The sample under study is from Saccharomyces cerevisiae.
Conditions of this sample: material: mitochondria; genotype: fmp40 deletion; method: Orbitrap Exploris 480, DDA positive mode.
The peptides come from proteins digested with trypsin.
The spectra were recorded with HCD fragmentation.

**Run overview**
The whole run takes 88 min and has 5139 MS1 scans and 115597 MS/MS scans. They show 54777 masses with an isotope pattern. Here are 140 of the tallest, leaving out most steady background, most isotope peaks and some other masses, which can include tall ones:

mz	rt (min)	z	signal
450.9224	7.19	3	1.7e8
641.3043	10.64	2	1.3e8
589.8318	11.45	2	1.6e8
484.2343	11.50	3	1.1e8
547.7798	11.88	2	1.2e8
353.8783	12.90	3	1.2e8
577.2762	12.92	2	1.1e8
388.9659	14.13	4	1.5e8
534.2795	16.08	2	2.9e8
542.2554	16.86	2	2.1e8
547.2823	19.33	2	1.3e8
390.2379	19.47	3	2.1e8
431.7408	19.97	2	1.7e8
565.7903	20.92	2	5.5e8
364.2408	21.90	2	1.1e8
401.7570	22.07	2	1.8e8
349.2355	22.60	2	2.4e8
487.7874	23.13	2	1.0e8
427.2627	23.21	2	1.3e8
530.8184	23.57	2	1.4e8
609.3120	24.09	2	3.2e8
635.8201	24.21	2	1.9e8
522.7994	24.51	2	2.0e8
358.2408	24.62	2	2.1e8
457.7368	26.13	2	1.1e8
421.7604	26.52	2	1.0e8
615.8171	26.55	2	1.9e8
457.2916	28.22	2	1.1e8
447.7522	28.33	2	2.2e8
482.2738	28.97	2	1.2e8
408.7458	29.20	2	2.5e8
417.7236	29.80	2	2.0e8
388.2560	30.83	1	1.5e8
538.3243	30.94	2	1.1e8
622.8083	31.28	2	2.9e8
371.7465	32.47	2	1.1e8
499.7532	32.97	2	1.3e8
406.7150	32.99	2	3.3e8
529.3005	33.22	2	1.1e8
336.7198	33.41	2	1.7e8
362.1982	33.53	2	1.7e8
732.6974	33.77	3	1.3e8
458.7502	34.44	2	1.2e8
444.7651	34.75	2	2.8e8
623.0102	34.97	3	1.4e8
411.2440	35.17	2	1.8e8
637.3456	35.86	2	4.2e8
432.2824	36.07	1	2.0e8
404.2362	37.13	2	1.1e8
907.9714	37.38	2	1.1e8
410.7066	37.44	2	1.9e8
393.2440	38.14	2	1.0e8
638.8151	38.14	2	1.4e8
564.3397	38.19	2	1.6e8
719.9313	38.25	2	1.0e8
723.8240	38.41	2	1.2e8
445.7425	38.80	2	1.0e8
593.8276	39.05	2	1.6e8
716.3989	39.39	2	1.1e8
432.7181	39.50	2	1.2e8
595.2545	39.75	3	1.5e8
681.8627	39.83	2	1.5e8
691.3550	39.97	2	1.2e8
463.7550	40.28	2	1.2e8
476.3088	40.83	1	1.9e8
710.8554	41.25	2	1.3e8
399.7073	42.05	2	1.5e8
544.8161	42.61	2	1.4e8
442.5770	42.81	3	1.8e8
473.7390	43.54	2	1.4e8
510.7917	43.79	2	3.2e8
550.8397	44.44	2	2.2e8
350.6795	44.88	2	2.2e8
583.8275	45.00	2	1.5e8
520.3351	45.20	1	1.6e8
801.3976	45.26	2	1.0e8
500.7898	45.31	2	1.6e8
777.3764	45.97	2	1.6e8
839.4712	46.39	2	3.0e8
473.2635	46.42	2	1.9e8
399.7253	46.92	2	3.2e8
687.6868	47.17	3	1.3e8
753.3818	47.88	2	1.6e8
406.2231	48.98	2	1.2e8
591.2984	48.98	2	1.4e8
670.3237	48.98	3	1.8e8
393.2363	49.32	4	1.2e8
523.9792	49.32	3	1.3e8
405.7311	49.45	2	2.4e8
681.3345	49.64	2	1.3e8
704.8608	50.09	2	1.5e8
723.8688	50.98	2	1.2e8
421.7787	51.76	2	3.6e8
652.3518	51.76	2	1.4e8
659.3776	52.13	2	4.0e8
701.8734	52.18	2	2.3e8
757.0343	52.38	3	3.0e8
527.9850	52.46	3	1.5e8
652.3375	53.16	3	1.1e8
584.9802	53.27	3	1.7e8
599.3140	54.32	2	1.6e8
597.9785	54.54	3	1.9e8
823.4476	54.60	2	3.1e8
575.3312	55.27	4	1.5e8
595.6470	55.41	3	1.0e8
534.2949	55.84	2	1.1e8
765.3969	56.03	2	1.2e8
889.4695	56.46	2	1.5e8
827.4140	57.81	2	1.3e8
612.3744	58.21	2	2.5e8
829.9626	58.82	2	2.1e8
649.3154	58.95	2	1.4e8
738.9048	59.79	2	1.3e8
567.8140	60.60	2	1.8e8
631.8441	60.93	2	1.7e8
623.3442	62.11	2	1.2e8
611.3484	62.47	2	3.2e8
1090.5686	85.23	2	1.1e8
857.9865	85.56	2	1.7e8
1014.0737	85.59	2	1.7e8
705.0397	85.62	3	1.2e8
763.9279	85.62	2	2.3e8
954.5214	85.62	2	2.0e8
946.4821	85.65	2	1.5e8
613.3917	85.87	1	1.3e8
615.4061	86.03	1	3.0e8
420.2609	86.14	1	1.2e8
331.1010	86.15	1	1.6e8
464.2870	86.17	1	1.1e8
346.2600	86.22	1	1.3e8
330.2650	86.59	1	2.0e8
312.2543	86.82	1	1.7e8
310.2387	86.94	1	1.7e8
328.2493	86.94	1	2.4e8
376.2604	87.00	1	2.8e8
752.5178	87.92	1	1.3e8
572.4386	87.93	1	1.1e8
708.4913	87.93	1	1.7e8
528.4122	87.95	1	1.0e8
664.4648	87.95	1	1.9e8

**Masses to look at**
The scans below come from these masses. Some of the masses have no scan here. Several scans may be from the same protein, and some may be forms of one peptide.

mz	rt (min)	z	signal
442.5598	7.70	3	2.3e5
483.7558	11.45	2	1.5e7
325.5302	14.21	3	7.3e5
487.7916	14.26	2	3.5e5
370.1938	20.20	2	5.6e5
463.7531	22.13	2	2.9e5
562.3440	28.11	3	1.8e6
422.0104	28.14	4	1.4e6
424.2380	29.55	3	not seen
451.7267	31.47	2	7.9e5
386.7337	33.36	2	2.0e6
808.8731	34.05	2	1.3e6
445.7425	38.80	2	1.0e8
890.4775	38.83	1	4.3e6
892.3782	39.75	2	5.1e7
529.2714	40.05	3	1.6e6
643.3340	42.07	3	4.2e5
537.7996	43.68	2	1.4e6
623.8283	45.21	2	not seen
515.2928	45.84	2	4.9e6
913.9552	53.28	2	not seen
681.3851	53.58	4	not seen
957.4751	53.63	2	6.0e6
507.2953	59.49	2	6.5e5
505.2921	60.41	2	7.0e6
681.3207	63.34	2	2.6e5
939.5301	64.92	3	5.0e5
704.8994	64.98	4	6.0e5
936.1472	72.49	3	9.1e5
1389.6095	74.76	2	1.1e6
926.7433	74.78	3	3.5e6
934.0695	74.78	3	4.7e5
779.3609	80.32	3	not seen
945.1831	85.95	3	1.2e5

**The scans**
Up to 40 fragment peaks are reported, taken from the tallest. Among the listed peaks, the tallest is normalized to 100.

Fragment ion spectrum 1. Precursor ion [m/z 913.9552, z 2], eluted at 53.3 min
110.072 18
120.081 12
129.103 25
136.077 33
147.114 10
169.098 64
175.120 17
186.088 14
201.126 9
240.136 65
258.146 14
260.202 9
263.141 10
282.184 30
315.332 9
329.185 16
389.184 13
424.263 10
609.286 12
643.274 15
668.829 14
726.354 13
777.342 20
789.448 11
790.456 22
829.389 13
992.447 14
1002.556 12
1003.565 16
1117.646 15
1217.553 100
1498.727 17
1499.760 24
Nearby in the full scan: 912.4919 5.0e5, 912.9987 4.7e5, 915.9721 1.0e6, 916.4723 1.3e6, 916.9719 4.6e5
Candidate sequences:
1. VSAAPAIPQYSVSDYMK - 0.90
Annotated peaks:
mz,ion
129.10,y1-18
136.08,imm(Y)
147.11,y1
169.10,b2-18
240.14,b3-18
258.15,b3
282.18,internal-PAI
329.19,b4
389.18,internal-PQY
609.29,y10^2+
643.27,y5
829.39,y7
992.45,y8
1217.55,y10
1498.73,y13

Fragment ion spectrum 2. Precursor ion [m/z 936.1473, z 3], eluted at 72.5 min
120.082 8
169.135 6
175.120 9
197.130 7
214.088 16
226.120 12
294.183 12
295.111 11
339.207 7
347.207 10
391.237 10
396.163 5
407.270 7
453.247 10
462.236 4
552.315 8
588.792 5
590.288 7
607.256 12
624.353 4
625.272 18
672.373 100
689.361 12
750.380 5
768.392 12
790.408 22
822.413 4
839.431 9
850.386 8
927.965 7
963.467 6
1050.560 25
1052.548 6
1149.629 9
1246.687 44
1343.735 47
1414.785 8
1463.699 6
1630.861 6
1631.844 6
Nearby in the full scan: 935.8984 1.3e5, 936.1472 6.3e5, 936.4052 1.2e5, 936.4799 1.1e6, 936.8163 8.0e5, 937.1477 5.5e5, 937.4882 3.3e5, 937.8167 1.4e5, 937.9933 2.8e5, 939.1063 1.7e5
Candidate sequences:
1. FM(ox)TTQPQLNVTDAPPVLFTVQDTAR - 0.99
Annotated peaks:
mz,ion
120.08,imm(F)
169.14,internal-PV-28
175.12,y1
197.13,internal-PV
226.12,internal-QP
294.18,internal-PPV
295.11,b2
339.21,internal-PQL
347.21,y3
396.16,b3
407.27,internal-PPVL
453.25,internal-PQLN
462.24,y4
552.32,internal-PQLNV
590.29,y5
607.26,b5-18
625.27,b5
672.37,y12^2+
689.36,y6
790.41,y7
850.39,b7
963.47,b8
1050.56,y9
1149.63,y10
1246.69,y11
1343.74,y12
1414.79,y13
1463.70,b13
1630.86,y15

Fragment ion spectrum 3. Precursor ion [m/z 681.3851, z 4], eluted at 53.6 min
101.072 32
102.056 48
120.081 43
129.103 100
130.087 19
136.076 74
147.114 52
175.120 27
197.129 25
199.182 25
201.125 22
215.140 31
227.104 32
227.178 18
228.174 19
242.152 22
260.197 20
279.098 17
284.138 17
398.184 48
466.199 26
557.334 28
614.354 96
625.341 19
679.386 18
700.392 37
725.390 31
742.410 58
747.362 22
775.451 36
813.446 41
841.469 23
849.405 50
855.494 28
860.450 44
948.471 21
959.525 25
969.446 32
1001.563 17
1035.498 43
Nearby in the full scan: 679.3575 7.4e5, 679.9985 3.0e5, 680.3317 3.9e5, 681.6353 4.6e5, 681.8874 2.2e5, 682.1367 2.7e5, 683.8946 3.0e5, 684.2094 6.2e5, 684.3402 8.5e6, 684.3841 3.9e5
Candidate sequences:
1. VKPWNPPQKPNLPELELQGPEALK - 0.90
Annotated peaks:
mz,ion
101.07,imm(Q)
102.06,imm(E)
129.10,y1-18
130.09,y1-17
147.11,y1
228.17,b2
260.20,y2
398.18,internal-PWN
557.33,y5
614.35,y6
625.34,b5
700.39,b12^2+
725.39,y7-17
742.41,y7
813.45,b14^2+
855.49,y8

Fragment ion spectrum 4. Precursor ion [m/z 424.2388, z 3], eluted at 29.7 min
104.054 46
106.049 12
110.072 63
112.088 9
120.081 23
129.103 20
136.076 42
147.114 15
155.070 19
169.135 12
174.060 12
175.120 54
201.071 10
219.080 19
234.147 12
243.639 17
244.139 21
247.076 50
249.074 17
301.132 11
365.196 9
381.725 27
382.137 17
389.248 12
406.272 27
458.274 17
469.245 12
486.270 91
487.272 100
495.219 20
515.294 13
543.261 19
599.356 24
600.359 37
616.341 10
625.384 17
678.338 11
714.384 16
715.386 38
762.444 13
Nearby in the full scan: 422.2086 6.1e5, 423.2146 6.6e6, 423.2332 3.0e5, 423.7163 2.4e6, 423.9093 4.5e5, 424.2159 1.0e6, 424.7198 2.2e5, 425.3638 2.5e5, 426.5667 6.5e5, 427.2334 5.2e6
Candidate sequences: no reliable match

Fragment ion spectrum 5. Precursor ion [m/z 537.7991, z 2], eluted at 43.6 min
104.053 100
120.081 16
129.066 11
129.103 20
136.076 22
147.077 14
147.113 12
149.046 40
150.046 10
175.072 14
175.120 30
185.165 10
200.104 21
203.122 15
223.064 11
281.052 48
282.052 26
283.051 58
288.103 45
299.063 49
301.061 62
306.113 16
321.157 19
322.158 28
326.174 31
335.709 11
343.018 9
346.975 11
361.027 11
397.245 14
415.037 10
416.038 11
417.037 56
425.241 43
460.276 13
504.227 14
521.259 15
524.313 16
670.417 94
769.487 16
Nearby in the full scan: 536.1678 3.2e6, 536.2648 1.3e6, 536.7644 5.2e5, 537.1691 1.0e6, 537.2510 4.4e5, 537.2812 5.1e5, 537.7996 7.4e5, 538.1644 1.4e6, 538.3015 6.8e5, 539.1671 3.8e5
Candidate sequences:
1. SSMVPIDVVK - 0.99
Annotated peaks:
mz,ion
104.05,imm(M)
129.10,y1-18
147.08,a2
147.11,y1
175.07,b2
288.10,b3-18
306.11,b3
326.17,internal-PID
335.71,y6^2+
425.24,internal-VPID
460.28,y4
524.31,internal-PIDVV
670.42,y6
769.49,y7

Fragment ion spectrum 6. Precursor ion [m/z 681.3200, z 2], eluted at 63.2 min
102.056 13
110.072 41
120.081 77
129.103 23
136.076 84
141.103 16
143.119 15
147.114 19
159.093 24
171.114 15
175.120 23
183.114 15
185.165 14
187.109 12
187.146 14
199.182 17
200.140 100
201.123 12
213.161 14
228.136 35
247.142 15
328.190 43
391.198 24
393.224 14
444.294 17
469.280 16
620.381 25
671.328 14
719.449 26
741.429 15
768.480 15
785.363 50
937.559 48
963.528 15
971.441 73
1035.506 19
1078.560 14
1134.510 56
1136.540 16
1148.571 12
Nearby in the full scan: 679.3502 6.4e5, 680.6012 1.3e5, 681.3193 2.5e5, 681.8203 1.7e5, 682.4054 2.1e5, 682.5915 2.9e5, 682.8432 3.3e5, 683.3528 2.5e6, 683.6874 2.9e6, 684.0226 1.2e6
Candidate sequences:
1. NLYWNYDAFR - 0.99
Annotated peaks:
mz,ion
120.08,imm(F)
136.08,imm(Y)
159.09,imm(W)
175.12,y1
200.14,a2
228.14,b2
391.20,b3
393.22,y3
671.33,y5
785.36,y6
971.44,y7
1134.51,y8

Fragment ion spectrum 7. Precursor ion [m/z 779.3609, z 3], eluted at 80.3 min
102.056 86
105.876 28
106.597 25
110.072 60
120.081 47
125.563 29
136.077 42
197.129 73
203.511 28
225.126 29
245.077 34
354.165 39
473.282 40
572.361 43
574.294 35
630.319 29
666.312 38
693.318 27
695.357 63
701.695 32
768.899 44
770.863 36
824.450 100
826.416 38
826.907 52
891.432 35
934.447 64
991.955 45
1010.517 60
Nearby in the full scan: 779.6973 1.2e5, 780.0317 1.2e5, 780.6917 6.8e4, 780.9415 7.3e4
Candidate sequences:
1. (pyro)-QLEDSEDFLEHWHDVAGGIR - 0.99
Annotated peaks:
mz,ion
102.06,imm(E)
110.07,imm(H)
120.08,imm(F)
197.13,a2
225.13,b2
245.08,internal-ED
354.17,b3
473.28,y5
572.36,y6
574.29,y10^2+
695.36,y12^2+
768.90,y13^2+
824.45,y8
826.42,y14^2+
934.45,y16^2+
991.96,y17^2+
1010.52,y9

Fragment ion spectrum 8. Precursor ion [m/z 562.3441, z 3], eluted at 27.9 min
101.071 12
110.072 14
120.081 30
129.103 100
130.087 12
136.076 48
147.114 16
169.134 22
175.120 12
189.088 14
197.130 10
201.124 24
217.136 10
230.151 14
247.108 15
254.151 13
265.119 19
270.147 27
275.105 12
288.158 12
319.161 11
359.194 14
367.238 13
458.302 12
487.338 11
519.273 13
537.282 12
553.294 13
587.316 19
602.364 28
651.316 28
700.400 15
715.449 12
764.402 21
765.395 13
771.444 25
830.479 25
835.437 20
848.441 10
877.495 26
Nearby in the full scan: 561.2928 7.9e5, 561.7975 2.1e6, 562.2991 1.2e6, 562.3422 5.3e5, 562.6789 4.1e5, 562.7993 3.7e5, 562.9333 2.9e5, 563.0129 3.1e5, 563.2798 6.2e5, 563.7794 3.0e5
Candidate sequences:
1. TKPVGIIVPNHAPLTK - 0.90
Annotated peaks:
mz,ion
110.07,imm(H)
129.10,y1-18
130.09,y1-17
147.11,y1
230.15,b2
458.30,y4
877.50,y8

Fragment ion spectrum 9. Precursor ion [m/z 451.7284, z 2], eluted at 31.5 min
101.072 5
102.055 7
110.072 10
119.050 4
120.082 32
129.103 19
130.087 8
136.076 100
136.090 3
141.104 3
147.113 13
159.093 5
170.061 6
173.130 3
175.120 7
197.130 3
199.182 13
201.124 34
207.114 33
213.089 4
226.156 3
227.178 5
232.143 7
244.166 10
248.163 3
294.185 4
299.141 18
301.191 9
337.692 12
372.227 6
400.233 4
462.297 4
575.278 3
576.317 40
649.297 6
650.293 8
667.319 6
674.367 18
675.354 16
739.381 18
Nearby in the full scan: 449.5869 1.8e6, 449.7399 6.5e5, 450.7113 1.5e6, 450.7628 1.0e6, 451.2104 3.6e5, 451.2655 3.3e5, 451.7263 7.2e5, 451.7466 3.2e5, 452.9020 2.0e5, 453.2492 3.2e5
Candidate sequences:
1. YYGFAGPK - 0.99
Annotated peaks:
mz,ion
120.08,imm(F)
129.10,y1-18
130.09,y1-17
136.08,imm(Y)
147.11,y1
226.16,y2-18
244.17,y2
299.14,a2
301.19,y3
372.23,y4
576.32,y6
739.38,y7

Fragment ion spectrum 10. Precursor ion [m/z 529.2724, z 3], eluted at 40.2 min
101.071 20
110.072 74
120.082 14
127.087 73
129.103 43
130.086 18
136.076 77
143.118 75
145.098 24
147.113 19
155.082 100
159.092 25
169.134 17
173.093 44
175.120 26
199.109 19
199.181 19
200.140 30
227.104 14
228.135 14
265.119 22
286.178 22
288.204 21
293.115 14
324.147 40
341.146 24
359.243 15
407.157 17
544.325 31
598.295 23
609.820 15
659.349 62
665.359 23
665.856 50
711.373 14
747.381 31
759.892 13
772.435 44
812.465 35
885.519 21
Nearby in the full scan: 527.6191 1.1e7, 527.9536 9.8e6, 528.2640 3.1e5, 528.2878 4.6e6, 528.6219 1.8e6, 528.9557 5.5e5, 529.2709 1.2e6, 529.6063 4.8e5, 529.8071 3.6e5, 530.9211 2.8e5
Candidate sequences:
1. YENIINQIDAQHK - 0.99
Annotated peaks:
mz,ion
101.07,imm(Q)
110.07,imm(H)
129.10,y1-18
130.09,y1-17
136.08,imm(Y)
147.11,y1
265.12,a2
293.12,b2
407.16,b3
598.30,y5
711.37,y6
747.38,b6

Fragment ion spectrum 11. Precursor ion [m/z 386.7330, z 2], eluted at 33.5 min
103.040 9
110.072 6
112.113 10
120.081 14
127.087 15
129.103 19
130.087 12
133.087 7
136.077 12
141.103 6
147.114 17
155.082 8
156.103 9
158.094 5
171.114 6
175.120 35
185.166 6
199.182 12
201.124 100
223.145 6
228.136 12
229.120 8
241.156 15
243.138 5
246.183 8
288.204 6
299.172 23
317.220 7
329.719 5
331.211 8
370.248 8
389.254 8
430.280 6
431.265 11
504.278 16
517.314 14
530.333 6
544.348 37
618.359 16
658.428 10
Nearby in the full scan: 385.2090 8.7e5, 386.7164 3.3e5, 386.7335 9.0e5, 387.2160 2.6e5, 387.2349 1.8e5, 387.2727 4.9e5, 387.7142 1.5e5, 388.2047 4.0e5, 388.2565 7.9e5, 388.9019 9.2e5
Candidate sequences:
1. DILNAVK - 0.90
Annotated peaks:
mz,ion
129.10,y1-18
130.09,y1-17
147.11,y1
201.12,a2
229.12,b2
246.18,y2
299.17,internal-LNA
317.22,y3
431.27,y4
544.35,y5

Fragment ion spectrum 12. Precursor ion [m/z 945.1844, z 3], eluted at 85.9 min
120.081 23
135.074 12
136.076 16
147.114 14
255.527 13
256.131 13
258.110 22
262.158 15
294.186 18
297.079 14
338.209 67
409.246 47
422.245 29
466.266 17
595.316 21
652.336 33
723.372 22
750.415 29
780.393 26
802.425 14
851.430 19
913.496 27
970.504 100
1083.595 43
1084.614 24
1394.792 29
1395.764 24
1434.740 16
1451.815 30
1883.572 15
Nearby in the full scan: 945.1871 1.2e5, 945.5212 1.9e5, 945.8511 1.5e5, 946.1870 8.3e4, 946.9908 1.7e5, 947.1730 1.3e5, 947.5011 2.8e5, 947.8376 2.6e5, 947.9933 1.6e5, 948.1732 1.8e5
Candidate sequences:
1. (pyro)-QIIAGEGAGALLTGFGPTLLGYSIQGAFK - 0.99
Annotated peaks:
mz,ion
120.08,imm(F)
136.08,imm(Y)
147.11,y1
256.13,internal-GPT
258.11,internal-AGE
294.19,y2
338.21,b3
409.25,b4
422.25,y4
466.27,b5
595.32,b6
652.34,b7
723.37,b8
750.42,y7
780.39,b9
851.43,b10
913.50,y8
970.50,y9
1083.60,y10
1394.79,y13
1451.82,y14

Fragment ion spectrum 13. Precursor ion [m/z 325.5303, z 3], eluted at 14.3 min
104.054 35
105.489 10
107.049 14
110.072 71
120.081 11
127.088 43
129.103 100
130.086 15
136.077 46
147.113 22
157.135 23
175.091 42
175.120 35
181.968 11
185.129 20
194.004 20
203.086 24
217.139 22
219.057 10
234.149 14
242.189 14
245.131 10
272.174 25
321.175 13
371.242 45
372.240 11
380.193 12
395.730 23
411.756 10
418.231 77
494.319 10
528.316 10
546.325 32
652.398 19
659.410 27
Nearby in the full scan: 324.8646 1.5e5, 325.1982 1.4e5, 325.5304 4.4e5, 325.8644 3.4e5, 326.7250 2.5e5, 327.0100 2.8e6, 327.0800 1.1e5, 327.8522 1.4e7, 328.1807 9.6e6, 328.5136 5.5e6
Candidate sequences:
1. LAMLKPSSK - 0.99
Annotated peaks:
mz,ion
104.05,imm(M)
129.10,y1-18
130.09,y1-17
147.11,y1
157.14,a2
185.13,b2
234.15,y2
321.18,y3
395.73,y7^2+
418.23,y4
528.32,y5-18
546.33,y5
659.41,y6

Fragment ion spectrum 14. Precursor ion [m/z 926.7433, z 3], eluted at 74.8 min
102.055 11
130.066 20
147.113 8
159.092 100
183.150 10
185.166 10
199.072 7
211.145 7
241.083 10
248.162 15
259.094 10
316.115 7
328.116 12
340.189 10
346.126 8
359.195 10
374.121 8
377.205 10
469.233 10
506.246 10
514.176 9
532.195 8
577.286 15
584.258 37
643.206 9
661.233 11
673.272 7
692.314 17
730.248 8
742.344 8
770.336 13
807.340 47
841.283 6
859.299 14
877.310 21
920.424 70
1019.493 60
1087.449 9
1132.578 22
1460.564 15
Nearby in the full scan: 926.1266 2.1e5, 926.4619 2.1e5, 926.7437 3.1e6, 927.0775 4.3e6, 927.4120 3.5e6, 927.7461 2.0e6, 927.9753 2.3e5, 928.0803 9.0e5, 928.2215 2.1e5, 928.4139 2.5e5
Candidate sequences:
1. ESEEGESEPIEEDWLVLDDAEETK - 0.99
Annotated peaks:
mz,ion
102.06,a1
147.11,y1
159.09,imm(W)
183.15,internal-PI-28
199.07,b2-18
211.15,internal-PI
241.08,internal-EE-18
248.16,y2
259.09,internal-EE
316.12,internal-EEG
328.12,b3-18
340.19,internal-EPI
346.13,b3
359.20,y3-18
374.12,internal-EED
377.21,y3
469.23,internal-EPIE
506.25,y4
514.18,b5-18
532.20,b5
577.29,y5
584.26,internal-PIEED
661.23,b6
692.31,y6
770.34,internal-PIEEDW
807.34,y7
859.30,b8-18
877.31,b8
920.42,y8
1019.49,y9
1087.45,b10
1132.58,y10
1460.56,b13

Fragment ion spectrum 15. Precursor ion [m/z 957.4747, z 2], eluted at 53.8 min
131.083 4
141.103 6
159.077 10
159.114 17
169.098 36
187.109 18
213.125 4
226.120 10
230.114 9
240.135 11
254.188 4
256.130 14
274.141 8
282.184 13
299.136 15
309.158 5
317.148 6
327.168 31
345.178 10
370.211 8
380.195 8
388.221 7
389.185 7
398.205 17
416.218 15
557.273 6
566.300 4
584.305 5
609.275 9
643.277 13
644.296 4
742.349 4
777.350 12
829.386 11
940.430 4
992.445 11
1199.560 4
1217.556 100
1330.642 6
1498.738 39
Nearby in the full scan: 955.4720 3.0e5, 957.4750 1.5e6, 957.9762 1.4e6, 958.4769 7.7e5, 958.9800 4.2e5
Against scan 1, the neutral mass is about 87.04 Da heavier. The peaks in common include scan 1's y5, y7, y8, y10, y10^2+ and y13. Moved by the same mass: that scan's b3 to 345.18 (b4 here), b4 to 416.22 (b5 here).
Candidate sequences:
1. SVSAAPAIPQYSVSDYMK - 0.99
Annotated peaks:
mz,ion
131.08,internal-SA-28
159.08,internal-SA
159.11,a2
169.10,b2-18
187.11,b2
226.12,internal-PQ
230.11,internal-SAA
240.14,internal-AAP
256.13,b3-18
274.14,b3
282.18,internal-PAI
327.17,b4-18
345.18,b4
388.22,a5
389.19,internal-PQY
398.21,b5-18
416.22,b5
566.30,b7-18
584.31,b7
609.28,y10^2+
643.28,y5
742.35,y6
829.39,y7
992.45,y8
1199.56,y10-18
1217.56,y10
1330.64,y11
1498.74,y13

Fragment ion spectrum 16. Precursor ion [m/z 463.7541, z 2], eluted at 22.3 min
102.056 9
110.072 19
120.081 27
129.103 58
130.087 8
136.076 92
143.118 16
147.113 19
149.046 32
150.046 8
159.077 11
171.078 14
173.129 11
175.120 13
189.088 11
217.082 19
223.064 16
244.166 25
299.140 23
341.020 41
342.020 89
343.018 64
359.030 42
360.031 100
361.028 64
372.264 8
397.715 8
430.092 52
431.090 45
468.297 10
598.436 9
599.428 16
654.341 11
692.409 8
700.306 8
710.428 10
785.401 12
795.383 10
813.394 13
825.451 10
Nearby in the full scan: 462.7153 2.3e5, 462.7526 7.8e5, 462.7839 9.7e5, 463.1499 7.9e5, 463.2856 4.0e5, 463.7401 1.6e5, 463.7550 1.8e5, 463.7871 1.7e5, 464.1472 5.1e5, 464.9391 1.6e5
Candidate sequences:
1. TDEIAHLK - 0.80
Annotated peaks:
mz,ion
102.06,imm(E)
110.07,imm(H)
129.10,y1-18
130.09,y1-17
147.11,y1
189.09,a2
217.08,b2
468.30,y4
692.41,y6-18
710.43,y6
825.45,y7

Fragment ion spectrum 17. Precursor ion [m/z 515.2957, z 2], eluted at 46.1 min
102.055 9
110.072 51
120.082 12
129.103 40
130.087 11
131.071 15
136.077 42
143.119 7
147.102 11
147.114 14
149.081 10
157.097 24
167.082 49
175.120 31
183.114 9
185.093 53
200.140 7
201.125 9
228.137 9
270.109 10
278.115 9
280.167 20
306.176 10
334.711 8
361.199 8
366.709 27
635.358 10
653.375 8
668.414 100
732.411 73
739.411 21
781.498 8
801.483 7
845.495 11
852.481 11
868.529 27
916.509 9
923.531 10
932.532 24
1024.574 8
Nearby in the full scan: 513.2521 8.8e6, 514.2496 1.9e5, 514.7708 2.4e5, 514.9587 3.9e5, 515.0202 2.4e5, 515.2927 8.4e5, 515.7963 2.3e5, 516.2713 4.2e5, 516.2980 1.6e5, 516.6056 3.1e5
Candidate sequences:
1. PSLPM(ox)SLLR - 0.99
Annotated peaks:
mz,ion
157.10,a2
167.08,b2-18
175.12,y1
185.09,b2
280.17,b3-18
334.71,y6-64^2+
366.71,y6^2+
635.36,y5
668.41,y6-64
732.41,y6
781.50,y7-64
845.50,y7
868.53,y8-64
932.53,y8

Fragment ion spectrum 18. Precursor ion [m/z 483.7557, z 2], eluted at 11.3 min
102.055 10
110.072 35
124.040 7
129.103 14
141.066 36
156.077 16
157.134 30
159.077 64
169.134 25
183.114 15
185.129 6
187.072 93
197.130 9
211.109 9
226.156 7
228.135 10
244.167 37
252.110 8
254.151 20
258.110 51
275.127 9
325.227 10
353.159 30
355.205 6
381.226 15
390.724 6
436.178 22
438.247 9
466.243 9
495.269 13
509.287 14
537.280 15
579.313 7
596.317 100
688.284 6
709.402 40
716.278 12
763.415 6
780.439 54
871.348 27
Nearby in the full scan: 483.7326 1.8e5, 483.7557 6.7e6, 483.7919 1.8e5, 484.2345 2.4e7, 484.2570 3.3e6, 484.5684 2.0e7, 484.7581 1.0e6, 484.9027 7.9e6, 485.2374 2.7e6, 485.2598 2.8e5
Candidate sequences:
1. TIANHEGPK - 0.90
Annotated peaks:
mz,ion
102.06,imm(E)
110.07,imm(H)
129.10,y1-18
197.13,b2-18
226.16,y2-18
244.17,y2
509.29,a5
537.28,b5

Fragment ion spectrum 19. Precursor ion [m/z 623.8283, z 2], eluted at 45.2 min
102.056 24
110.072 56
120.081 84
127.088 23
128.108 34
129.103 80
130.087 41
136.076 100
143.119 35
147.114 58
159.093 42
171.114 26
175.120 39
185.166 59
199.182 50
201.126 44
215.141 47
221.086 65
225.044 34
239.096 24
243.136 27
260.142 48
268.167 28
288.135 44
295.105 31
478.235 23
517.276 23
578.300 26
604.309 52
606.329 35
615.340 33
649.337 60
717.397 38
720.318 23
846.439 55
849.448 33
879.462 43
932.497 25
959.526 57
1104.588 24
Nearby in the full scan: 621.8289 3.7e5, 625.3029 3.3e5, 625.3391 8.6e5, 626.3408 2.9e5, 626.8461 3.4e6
Candidate sequences:
1. TWIEISGTSPR - 0.99
Annotated peaks:
mz,ion
102.06,imm(E)
159.09,imm(W)
175.12,y1
260.14,a2
288.14,b2
517.28,y5
604.31,y6
717.40,y7
846.44,y8
959.53,y9

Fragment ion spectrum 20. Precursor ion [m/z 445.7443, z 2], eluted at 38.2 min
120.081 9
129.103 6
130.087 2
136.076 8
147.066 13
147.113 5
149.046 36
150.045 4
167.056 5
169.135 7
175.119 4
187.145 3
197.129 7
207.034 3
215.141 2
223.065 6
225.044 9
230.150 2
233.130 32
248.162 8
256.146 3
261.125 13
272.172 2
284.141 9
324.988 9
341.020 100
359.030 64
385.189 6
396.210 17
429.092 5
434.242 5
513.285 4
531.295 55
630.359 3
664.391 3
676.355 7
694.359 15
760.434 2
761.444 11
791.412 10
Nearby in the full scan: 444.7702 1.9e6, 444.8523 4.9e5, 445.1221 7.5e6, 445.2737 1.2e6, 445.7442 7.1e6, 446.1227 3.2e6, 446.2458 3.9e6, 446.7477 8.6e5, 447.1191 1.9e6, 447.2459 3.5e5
Candidate sequences:
1. VPYPWTK - 0.99
Annotated peaks:
mz,ion
129.10,y1-18
130.09,y1-17
136.08,imm(Y)
147.11,y1
169.14,a2
197.13,b2
230.15,y2-18
248.16,y2
385.19,internal-PWT
396.21,y6^2+
434.24,y3
513.29,y4-18
531.30,y4
694.36,y5
791.41,y6

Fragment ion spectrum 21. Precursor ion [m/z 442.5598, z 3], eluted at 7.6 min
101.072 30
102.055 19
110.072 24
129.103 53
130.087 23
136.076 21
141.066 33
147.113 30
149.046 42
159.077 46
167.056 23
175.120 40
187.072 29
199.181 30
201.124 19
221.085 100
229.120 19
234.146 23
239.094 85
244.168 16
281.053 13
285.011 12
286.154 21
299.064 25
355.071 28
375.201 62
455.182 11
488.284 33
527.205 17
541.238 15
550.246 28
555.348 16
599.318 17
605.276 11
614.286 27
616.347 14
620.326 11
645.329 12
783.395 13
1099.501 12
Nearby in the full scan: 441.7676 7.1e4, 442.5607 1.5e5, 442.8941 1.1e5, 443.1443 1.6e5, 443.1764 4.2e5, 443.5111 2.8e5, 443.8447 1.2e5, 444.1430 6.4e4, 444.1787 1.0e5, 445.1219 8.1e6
Candidate sequences:
1. IIDSNYKEESK - 0.99
Annotated peaks:
mz,ion
102.06,imm(E)
129.10,y1-18
130.09,y1-17
136.08,imm(Y)
147.11,y1
199.18,a2
234.15,y2
541.24,y9-18^2+
550.25,y9^2+
620.33,y5
783.40,y6
1099.50,y9

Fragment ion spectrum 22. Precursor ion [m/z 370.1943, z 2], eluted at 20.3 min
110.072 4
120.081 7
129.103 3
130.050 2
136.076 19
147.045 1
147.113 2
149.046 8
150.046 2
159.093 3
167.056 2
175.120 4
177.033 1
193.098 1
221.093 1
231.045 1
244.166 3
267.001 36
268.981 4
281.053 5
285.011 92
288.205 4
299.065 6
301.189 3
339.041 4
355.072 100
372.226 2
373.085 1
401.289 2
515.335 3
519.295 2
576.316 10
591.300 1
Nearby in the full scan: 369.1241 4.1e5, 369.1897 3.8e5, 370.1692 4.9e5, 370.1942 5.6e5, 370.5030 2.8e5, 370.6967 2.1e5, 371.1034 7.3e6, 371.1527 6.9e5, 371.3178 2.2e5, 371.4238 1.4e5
Against scan 9, the neutral mass is about 163.07 Da lighter. The peaks in common include that scan's y1, y2, y3, y4 and y6.
Candidate sequences:
1. YGFAGPK - 0.90
Annotated peaks:
mz,ion
120.08,imm(F)
129.10,y1-18
136.08,imm(Y)
147.11,y1
193.10,a2
221.09,b2
244.17,y2
301.19,y3
372.23,y4
519.30,y5
576.32,y6

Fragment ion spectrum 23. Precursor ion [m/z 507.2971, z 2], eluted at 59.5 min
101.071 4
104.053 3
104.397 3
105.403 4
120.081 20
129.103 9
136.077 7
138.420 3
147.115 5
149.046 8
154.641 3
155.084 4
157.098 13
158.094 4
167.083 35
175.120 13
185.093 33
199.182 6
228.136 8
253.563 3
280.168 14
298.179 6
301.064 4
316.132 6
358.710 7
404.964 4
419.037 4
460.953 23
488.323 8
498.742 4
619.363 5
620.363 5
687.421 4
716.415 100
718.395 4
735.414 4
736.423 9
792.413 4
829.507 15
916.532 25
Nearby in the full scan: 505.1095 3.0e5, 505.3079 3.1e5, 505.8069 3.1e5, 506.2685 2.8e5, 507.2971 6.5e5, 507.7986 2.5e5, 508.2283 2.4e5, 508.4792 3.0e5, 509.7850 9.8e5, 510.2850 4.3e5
Relative to scan 17, this peptide measures about 16.00 Da lighter. The peaks in common include scan 17's b2 and y1. Moved by the same mass, divided by the ion's charge: that scan's y5 to 619.36, y6 to 716.42, y6^2+ to 358.71, y7 to 829.51, y8 to 916.53.
Candidate sequences:
1. PSLPMSLLR - 0.99
Annotated peaks:
mz,ion
104.05,imm(M)
157.10,a2
158.09,y1-17
167.08,b2-18
175.12,y1
185.09,b2
280.17,b3-18
298.18,b3
316.13,internal-PMS
358.71,y6^2+
488.32,y4
619.36,y5
716.42,y6
829.51,y7
916.53,y8

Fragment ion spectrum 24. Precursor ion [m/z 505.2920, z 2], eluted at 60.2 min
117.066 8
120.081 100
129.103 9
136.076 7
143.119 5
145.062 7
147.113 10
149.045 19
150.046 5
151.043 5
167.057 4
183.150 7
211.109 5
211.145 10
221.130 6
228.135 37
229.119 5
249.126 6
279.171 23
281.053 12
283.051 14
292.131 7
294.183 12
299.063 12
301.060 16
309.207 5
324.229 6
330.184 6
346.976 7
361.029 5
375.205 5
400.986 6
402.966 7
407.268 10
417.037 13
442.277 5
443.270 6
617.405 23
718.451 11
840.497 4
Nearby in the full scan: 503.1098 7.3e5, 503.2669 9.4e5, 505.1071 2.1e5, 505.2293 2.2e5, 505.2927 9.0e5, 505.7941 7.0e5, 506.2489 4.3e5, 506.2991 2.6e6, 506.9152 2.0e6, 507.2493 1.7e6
Candidate sequences:
1. SGFTPILFK - 0.99
Annotated peaks:
mz,ion
117.07,a2
120.08,imm(F)
129.10,y1-18
145.06,b2
147.11,y1
183.15,internal-PI-28
211.15,internal-PI
221.13,internal-FT-28
249.13,internal-FT
292.13,b3
294.18,y2
309.21,y5^2+
324.23,internal-PIL
407.27,y3
617.41,y5
718.45,y6

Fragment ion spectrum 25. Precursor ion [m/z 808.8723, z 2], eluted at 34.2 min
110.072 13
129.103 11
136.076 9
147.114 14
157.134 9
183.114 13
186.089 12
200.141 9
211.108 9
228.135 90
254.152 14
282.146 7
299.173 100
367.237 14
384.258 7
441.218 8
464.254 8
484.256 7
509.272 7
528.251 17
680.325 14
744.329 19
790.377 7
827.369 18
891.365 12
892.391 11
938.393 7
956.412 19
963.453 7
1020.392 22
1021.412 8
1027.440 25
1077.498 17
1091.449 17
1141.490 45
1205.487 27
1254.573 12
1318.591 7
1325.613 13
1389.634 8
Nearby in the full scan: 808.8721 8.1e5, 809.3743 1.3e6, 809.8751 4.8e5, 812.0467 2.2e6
Candidate sequences:
1. LNALNAEM(ox)SESM(ox)FK - 0.99
Annotated peaks:
mz,ion
129.10,y1-18
147.11,y1
186.09,internal-NA
200.14,a2
211.11,b2-17
228.14,b2
282.15,b3-17
299.17,b3
441.22,y3
464.25,y4-64
509.27,b5-17
528.25,y4
680.33,y6-64
744.33,y6
827.37,y7-64
891.37,y7
956.41,y8-64
1027.44,y9-64
1091.45,y9
1141.49,y10-64
1205.49,y10
1254.57,y11-64
1325.61,y12-64

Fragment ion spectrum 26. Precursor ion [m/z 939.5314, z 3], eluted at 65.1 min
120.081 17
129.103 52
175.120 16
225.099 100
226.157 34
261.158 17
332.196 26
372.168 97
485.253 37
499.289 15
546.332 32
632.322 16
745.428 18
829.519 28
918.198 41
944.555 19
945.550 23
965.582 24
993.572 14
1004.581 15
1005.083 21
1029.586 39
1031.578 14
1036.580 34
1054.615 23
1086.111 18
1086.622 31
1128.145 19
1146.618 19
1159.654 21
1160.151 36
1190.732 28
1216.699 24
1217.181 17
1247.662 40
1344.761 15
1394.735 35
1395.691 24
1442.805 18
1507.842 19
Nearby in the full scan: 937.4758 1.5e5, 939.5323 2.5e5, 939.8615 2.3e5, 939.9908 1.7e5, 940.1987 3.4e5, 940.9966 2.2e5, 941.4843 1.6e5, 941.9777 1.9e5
Candidate sequences:
1. KEQLFVSQLTSITSPKPSLPM(ox)SLLR - 0.90
Annotated peaks:
mz,ion
120.08,imm(F)
175.12,y1
499.29,b4
745.43,b6
918.20,prec-64^3+
965.58,y9-64
1004.58,y19-64^2+
1005.08,y19-64^2+ iso1
1029.59,y9
1036.58,y19^2+
1086.11,y20^2+
1086.62,y20^2+ iso1
1159.65,y21^2+
1160.15,y21^2+ iso1
1190.73,y11-64
1344.76,y24^2+
1442.81,y13

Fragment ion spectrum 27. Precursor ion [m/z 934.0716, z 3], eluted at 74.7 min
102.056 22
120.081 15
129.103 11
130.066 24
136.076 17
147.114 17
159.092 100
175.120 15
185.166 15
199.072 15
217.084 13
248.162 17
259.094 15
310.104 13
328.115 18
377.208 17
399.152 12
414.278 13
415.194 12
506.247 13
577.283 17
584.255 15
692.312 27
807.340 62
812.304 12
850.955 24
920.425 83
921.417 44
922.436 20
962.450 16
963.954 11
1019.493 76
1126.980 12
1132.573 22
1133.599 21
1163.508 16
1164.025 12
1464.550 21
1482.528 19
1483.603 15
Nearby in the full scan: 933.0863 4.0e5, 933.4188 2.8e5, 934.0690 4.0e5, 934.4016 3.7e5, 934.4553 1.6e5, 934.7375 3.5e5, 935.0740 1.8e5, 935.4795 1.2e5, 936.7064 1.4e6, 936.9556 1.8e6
Compared with scan 14, this peptide measures about 21.98 Da heavier. Shared peaks include scan 14's y3, y4, y5, y6, y7, y8, y9 and y10. Moved by the same mass: scan 14's b13 to 1482.53.
Candidate sequences:
1. ESEEGESEPIEEDWLVLDDAEETK with a sodium ion in place of a proton (+21.982 Da); the site is not settled - 0.90
Annotated peaks:
mz,ion
102.06,a1
129.10,y1-18
147.11,y1
159.09,imm(W)
199.07,b2-18
217.08,b2
248.16,y2
259.09,internal-EE
328.12,b3-18
377.21,y3
506.25,y4
577.28,y5
692.31,y6
807.34,y7
920.43,y8
962.45,y16^2+
1019.49,y9
1132.57,y10
1163.51,y20^2+
1464.55,b13-18
1482.53,b13

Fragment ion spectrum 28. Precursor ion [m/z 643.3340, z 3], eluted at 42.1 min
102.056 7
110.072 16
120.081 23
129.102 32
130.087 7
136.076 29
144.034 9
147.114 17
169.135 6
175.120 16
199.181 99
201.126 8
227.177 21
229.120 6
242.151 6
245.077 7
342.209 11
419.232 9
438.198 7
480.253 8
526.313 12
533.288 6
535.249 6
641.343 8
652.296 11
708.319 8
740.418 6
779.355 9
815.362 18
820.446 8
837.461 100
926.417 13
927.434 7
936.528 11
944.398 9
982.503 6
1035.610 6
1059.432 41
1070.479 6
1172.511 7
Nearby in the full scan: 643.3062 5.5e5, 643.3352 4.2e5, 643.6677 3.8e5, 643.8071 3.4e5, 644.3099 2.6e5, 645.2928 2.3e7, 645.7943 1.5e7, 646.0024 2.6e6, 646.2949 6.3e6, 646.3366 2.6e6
Candidate sequences:
1. LLDTDTSM(ox)VVPVDTHIR - 0.99
Annotated peaks:
mz,ion
110.07,imm(H)
175.12,y1
199.18,a2
201.13,internal-LD-28
227.18,b2
229.12,internal-LD
342.21,b3
419.23,y7^2+
526.31,y4
641.34,y5
740.42,y6
820.45,y7-17
837.46,y7
936.53,y8
1035.61,y9

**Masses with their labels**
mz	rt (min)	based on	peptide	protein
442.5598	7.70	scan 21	IIDSNYKEESK	SSO2
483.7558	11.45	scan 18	TIANHEGPK	MDM12
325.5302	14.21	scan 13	LAMLKPSSK	COQ10
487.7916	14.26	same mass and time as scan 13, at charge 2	LAMLKPSSK	COQ10
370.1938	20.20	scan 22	YGFAGPK	MIR1
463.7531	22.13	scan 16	TDEIAHLK (uncertain)	LSP1, if the peptide is right
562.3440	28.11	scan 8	TKPVGIIVPNHAPLTK	FAA1
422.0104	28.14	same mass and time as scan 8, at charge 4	TKPVGIIVPNHAPLTK	FAA1
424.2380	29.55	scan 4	no label	-
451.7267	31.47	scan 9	YYGFAGPK	MIR1
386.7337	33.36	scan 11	DILNAVK	FAA1
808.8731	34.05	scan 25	LNALNAEM(ox)SESM(ox)FK	EHD3
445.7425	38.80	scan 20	VPYPWTK	EHD3
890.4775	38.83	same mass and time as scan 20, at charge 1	VPYPWTK	EHD3
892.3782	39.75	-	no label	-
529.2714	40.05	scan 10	YENIINQIDAQHK	SSO2
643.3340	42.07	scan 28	LLDTDTSM(ox)VVPVDTHIR	COX2
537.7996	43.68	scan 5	SSMVPIDVVK	MIR1
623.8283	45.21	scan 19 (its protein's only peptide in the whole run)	TWIEISGTSPR	SEC61 (rests on one peptide)
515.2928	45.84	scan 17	PSLPM(ox)SLLR	EHD3
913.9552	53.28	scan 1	VSAAPAIPQYSVSDYMK	MIR1
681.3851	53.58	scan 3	VKPWNPPQKPNLPELELQGPEALK	ATP14
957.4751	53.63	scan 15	SVSAAPAIPQYSVSDYMK	MIR1
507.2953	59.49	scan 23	PSLPMSLLR	EHD3
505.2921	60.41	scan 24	SGFTPILFK	MIR1
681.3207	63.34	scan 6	NLYWNYDAFR	ECM4
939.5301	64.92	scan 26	KEQLFVSQLTSITSPKPSLPM(ox)SLLR	EHD3
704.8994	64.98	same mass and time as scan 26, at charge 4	KEQLFVSQLTSITSPKPSLPM(ox)SLLR	EHD3
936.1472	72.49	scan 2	FM(ox)TTQPQLNVTDAPPVLFTVQDTAR	EHD3
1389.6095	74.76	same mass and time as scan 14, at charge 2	ESEEGESEPIEEDWLVLDDAEETK	ATP14
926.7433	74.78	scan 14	ESEEGESEPIEEDWLVLDDAEETK	ATP14
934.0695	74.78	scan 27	ESEEGESEPIEEDWLVLDDAEETK, carrying a sodium ion in place of a proton (+21.982 Da) at an undetermined site	ATP14
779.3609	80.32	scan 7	(pyro)-QLEDSEDFLEHWHDVAGGIR	ECM4
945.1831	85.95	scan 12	(pyro)-QIIAGEGAGALLTGFGPTLLGYSIQGAFK	MIR1

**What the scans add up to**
- Scans 1, 5, 9, 12, 15, 22 and 24: 7 peptides of Mitochondrial phosphate carrier protein (MIR1, P23641). These scans cover residues 2-19, 33-42, 62-90, 171-179 and 198-205 of its 311 residues.
- Scans 2, 17, 20, 23, 25 and 26: 5 peptides of Small ribosomal subunit protein mS47 (EHD3, P28817). These scans cover residues 24-48, 58-71 and 385-416 of its 500 residues.
- Scans 3, 14 and 27: 2 peptides of ATP synthase subunit H, mitochondrial (ATP14, Q12349). These scans cover residues 60-83 and 98-121 of its 124 residues.
- Scans 6 and 7: 2 peptides of Glutathione S-transferase omega-like 2 (ECM4, P36156). These scans cover residues 87-106 and 325-334 of its 370 residues.
- Scans 8 and 11: 2 peptides of Long-chain-fatty-acid--CoA ligase 1 (FAA1, P30624). These scans cover residues 593-608 and 684-690 of its 700 residues.
- Scans 10 and 21: 2 peptides of Protein SSO2 (SSO2, P39926). These scans cover residues 54-66 and 135-145 of its 295 residues.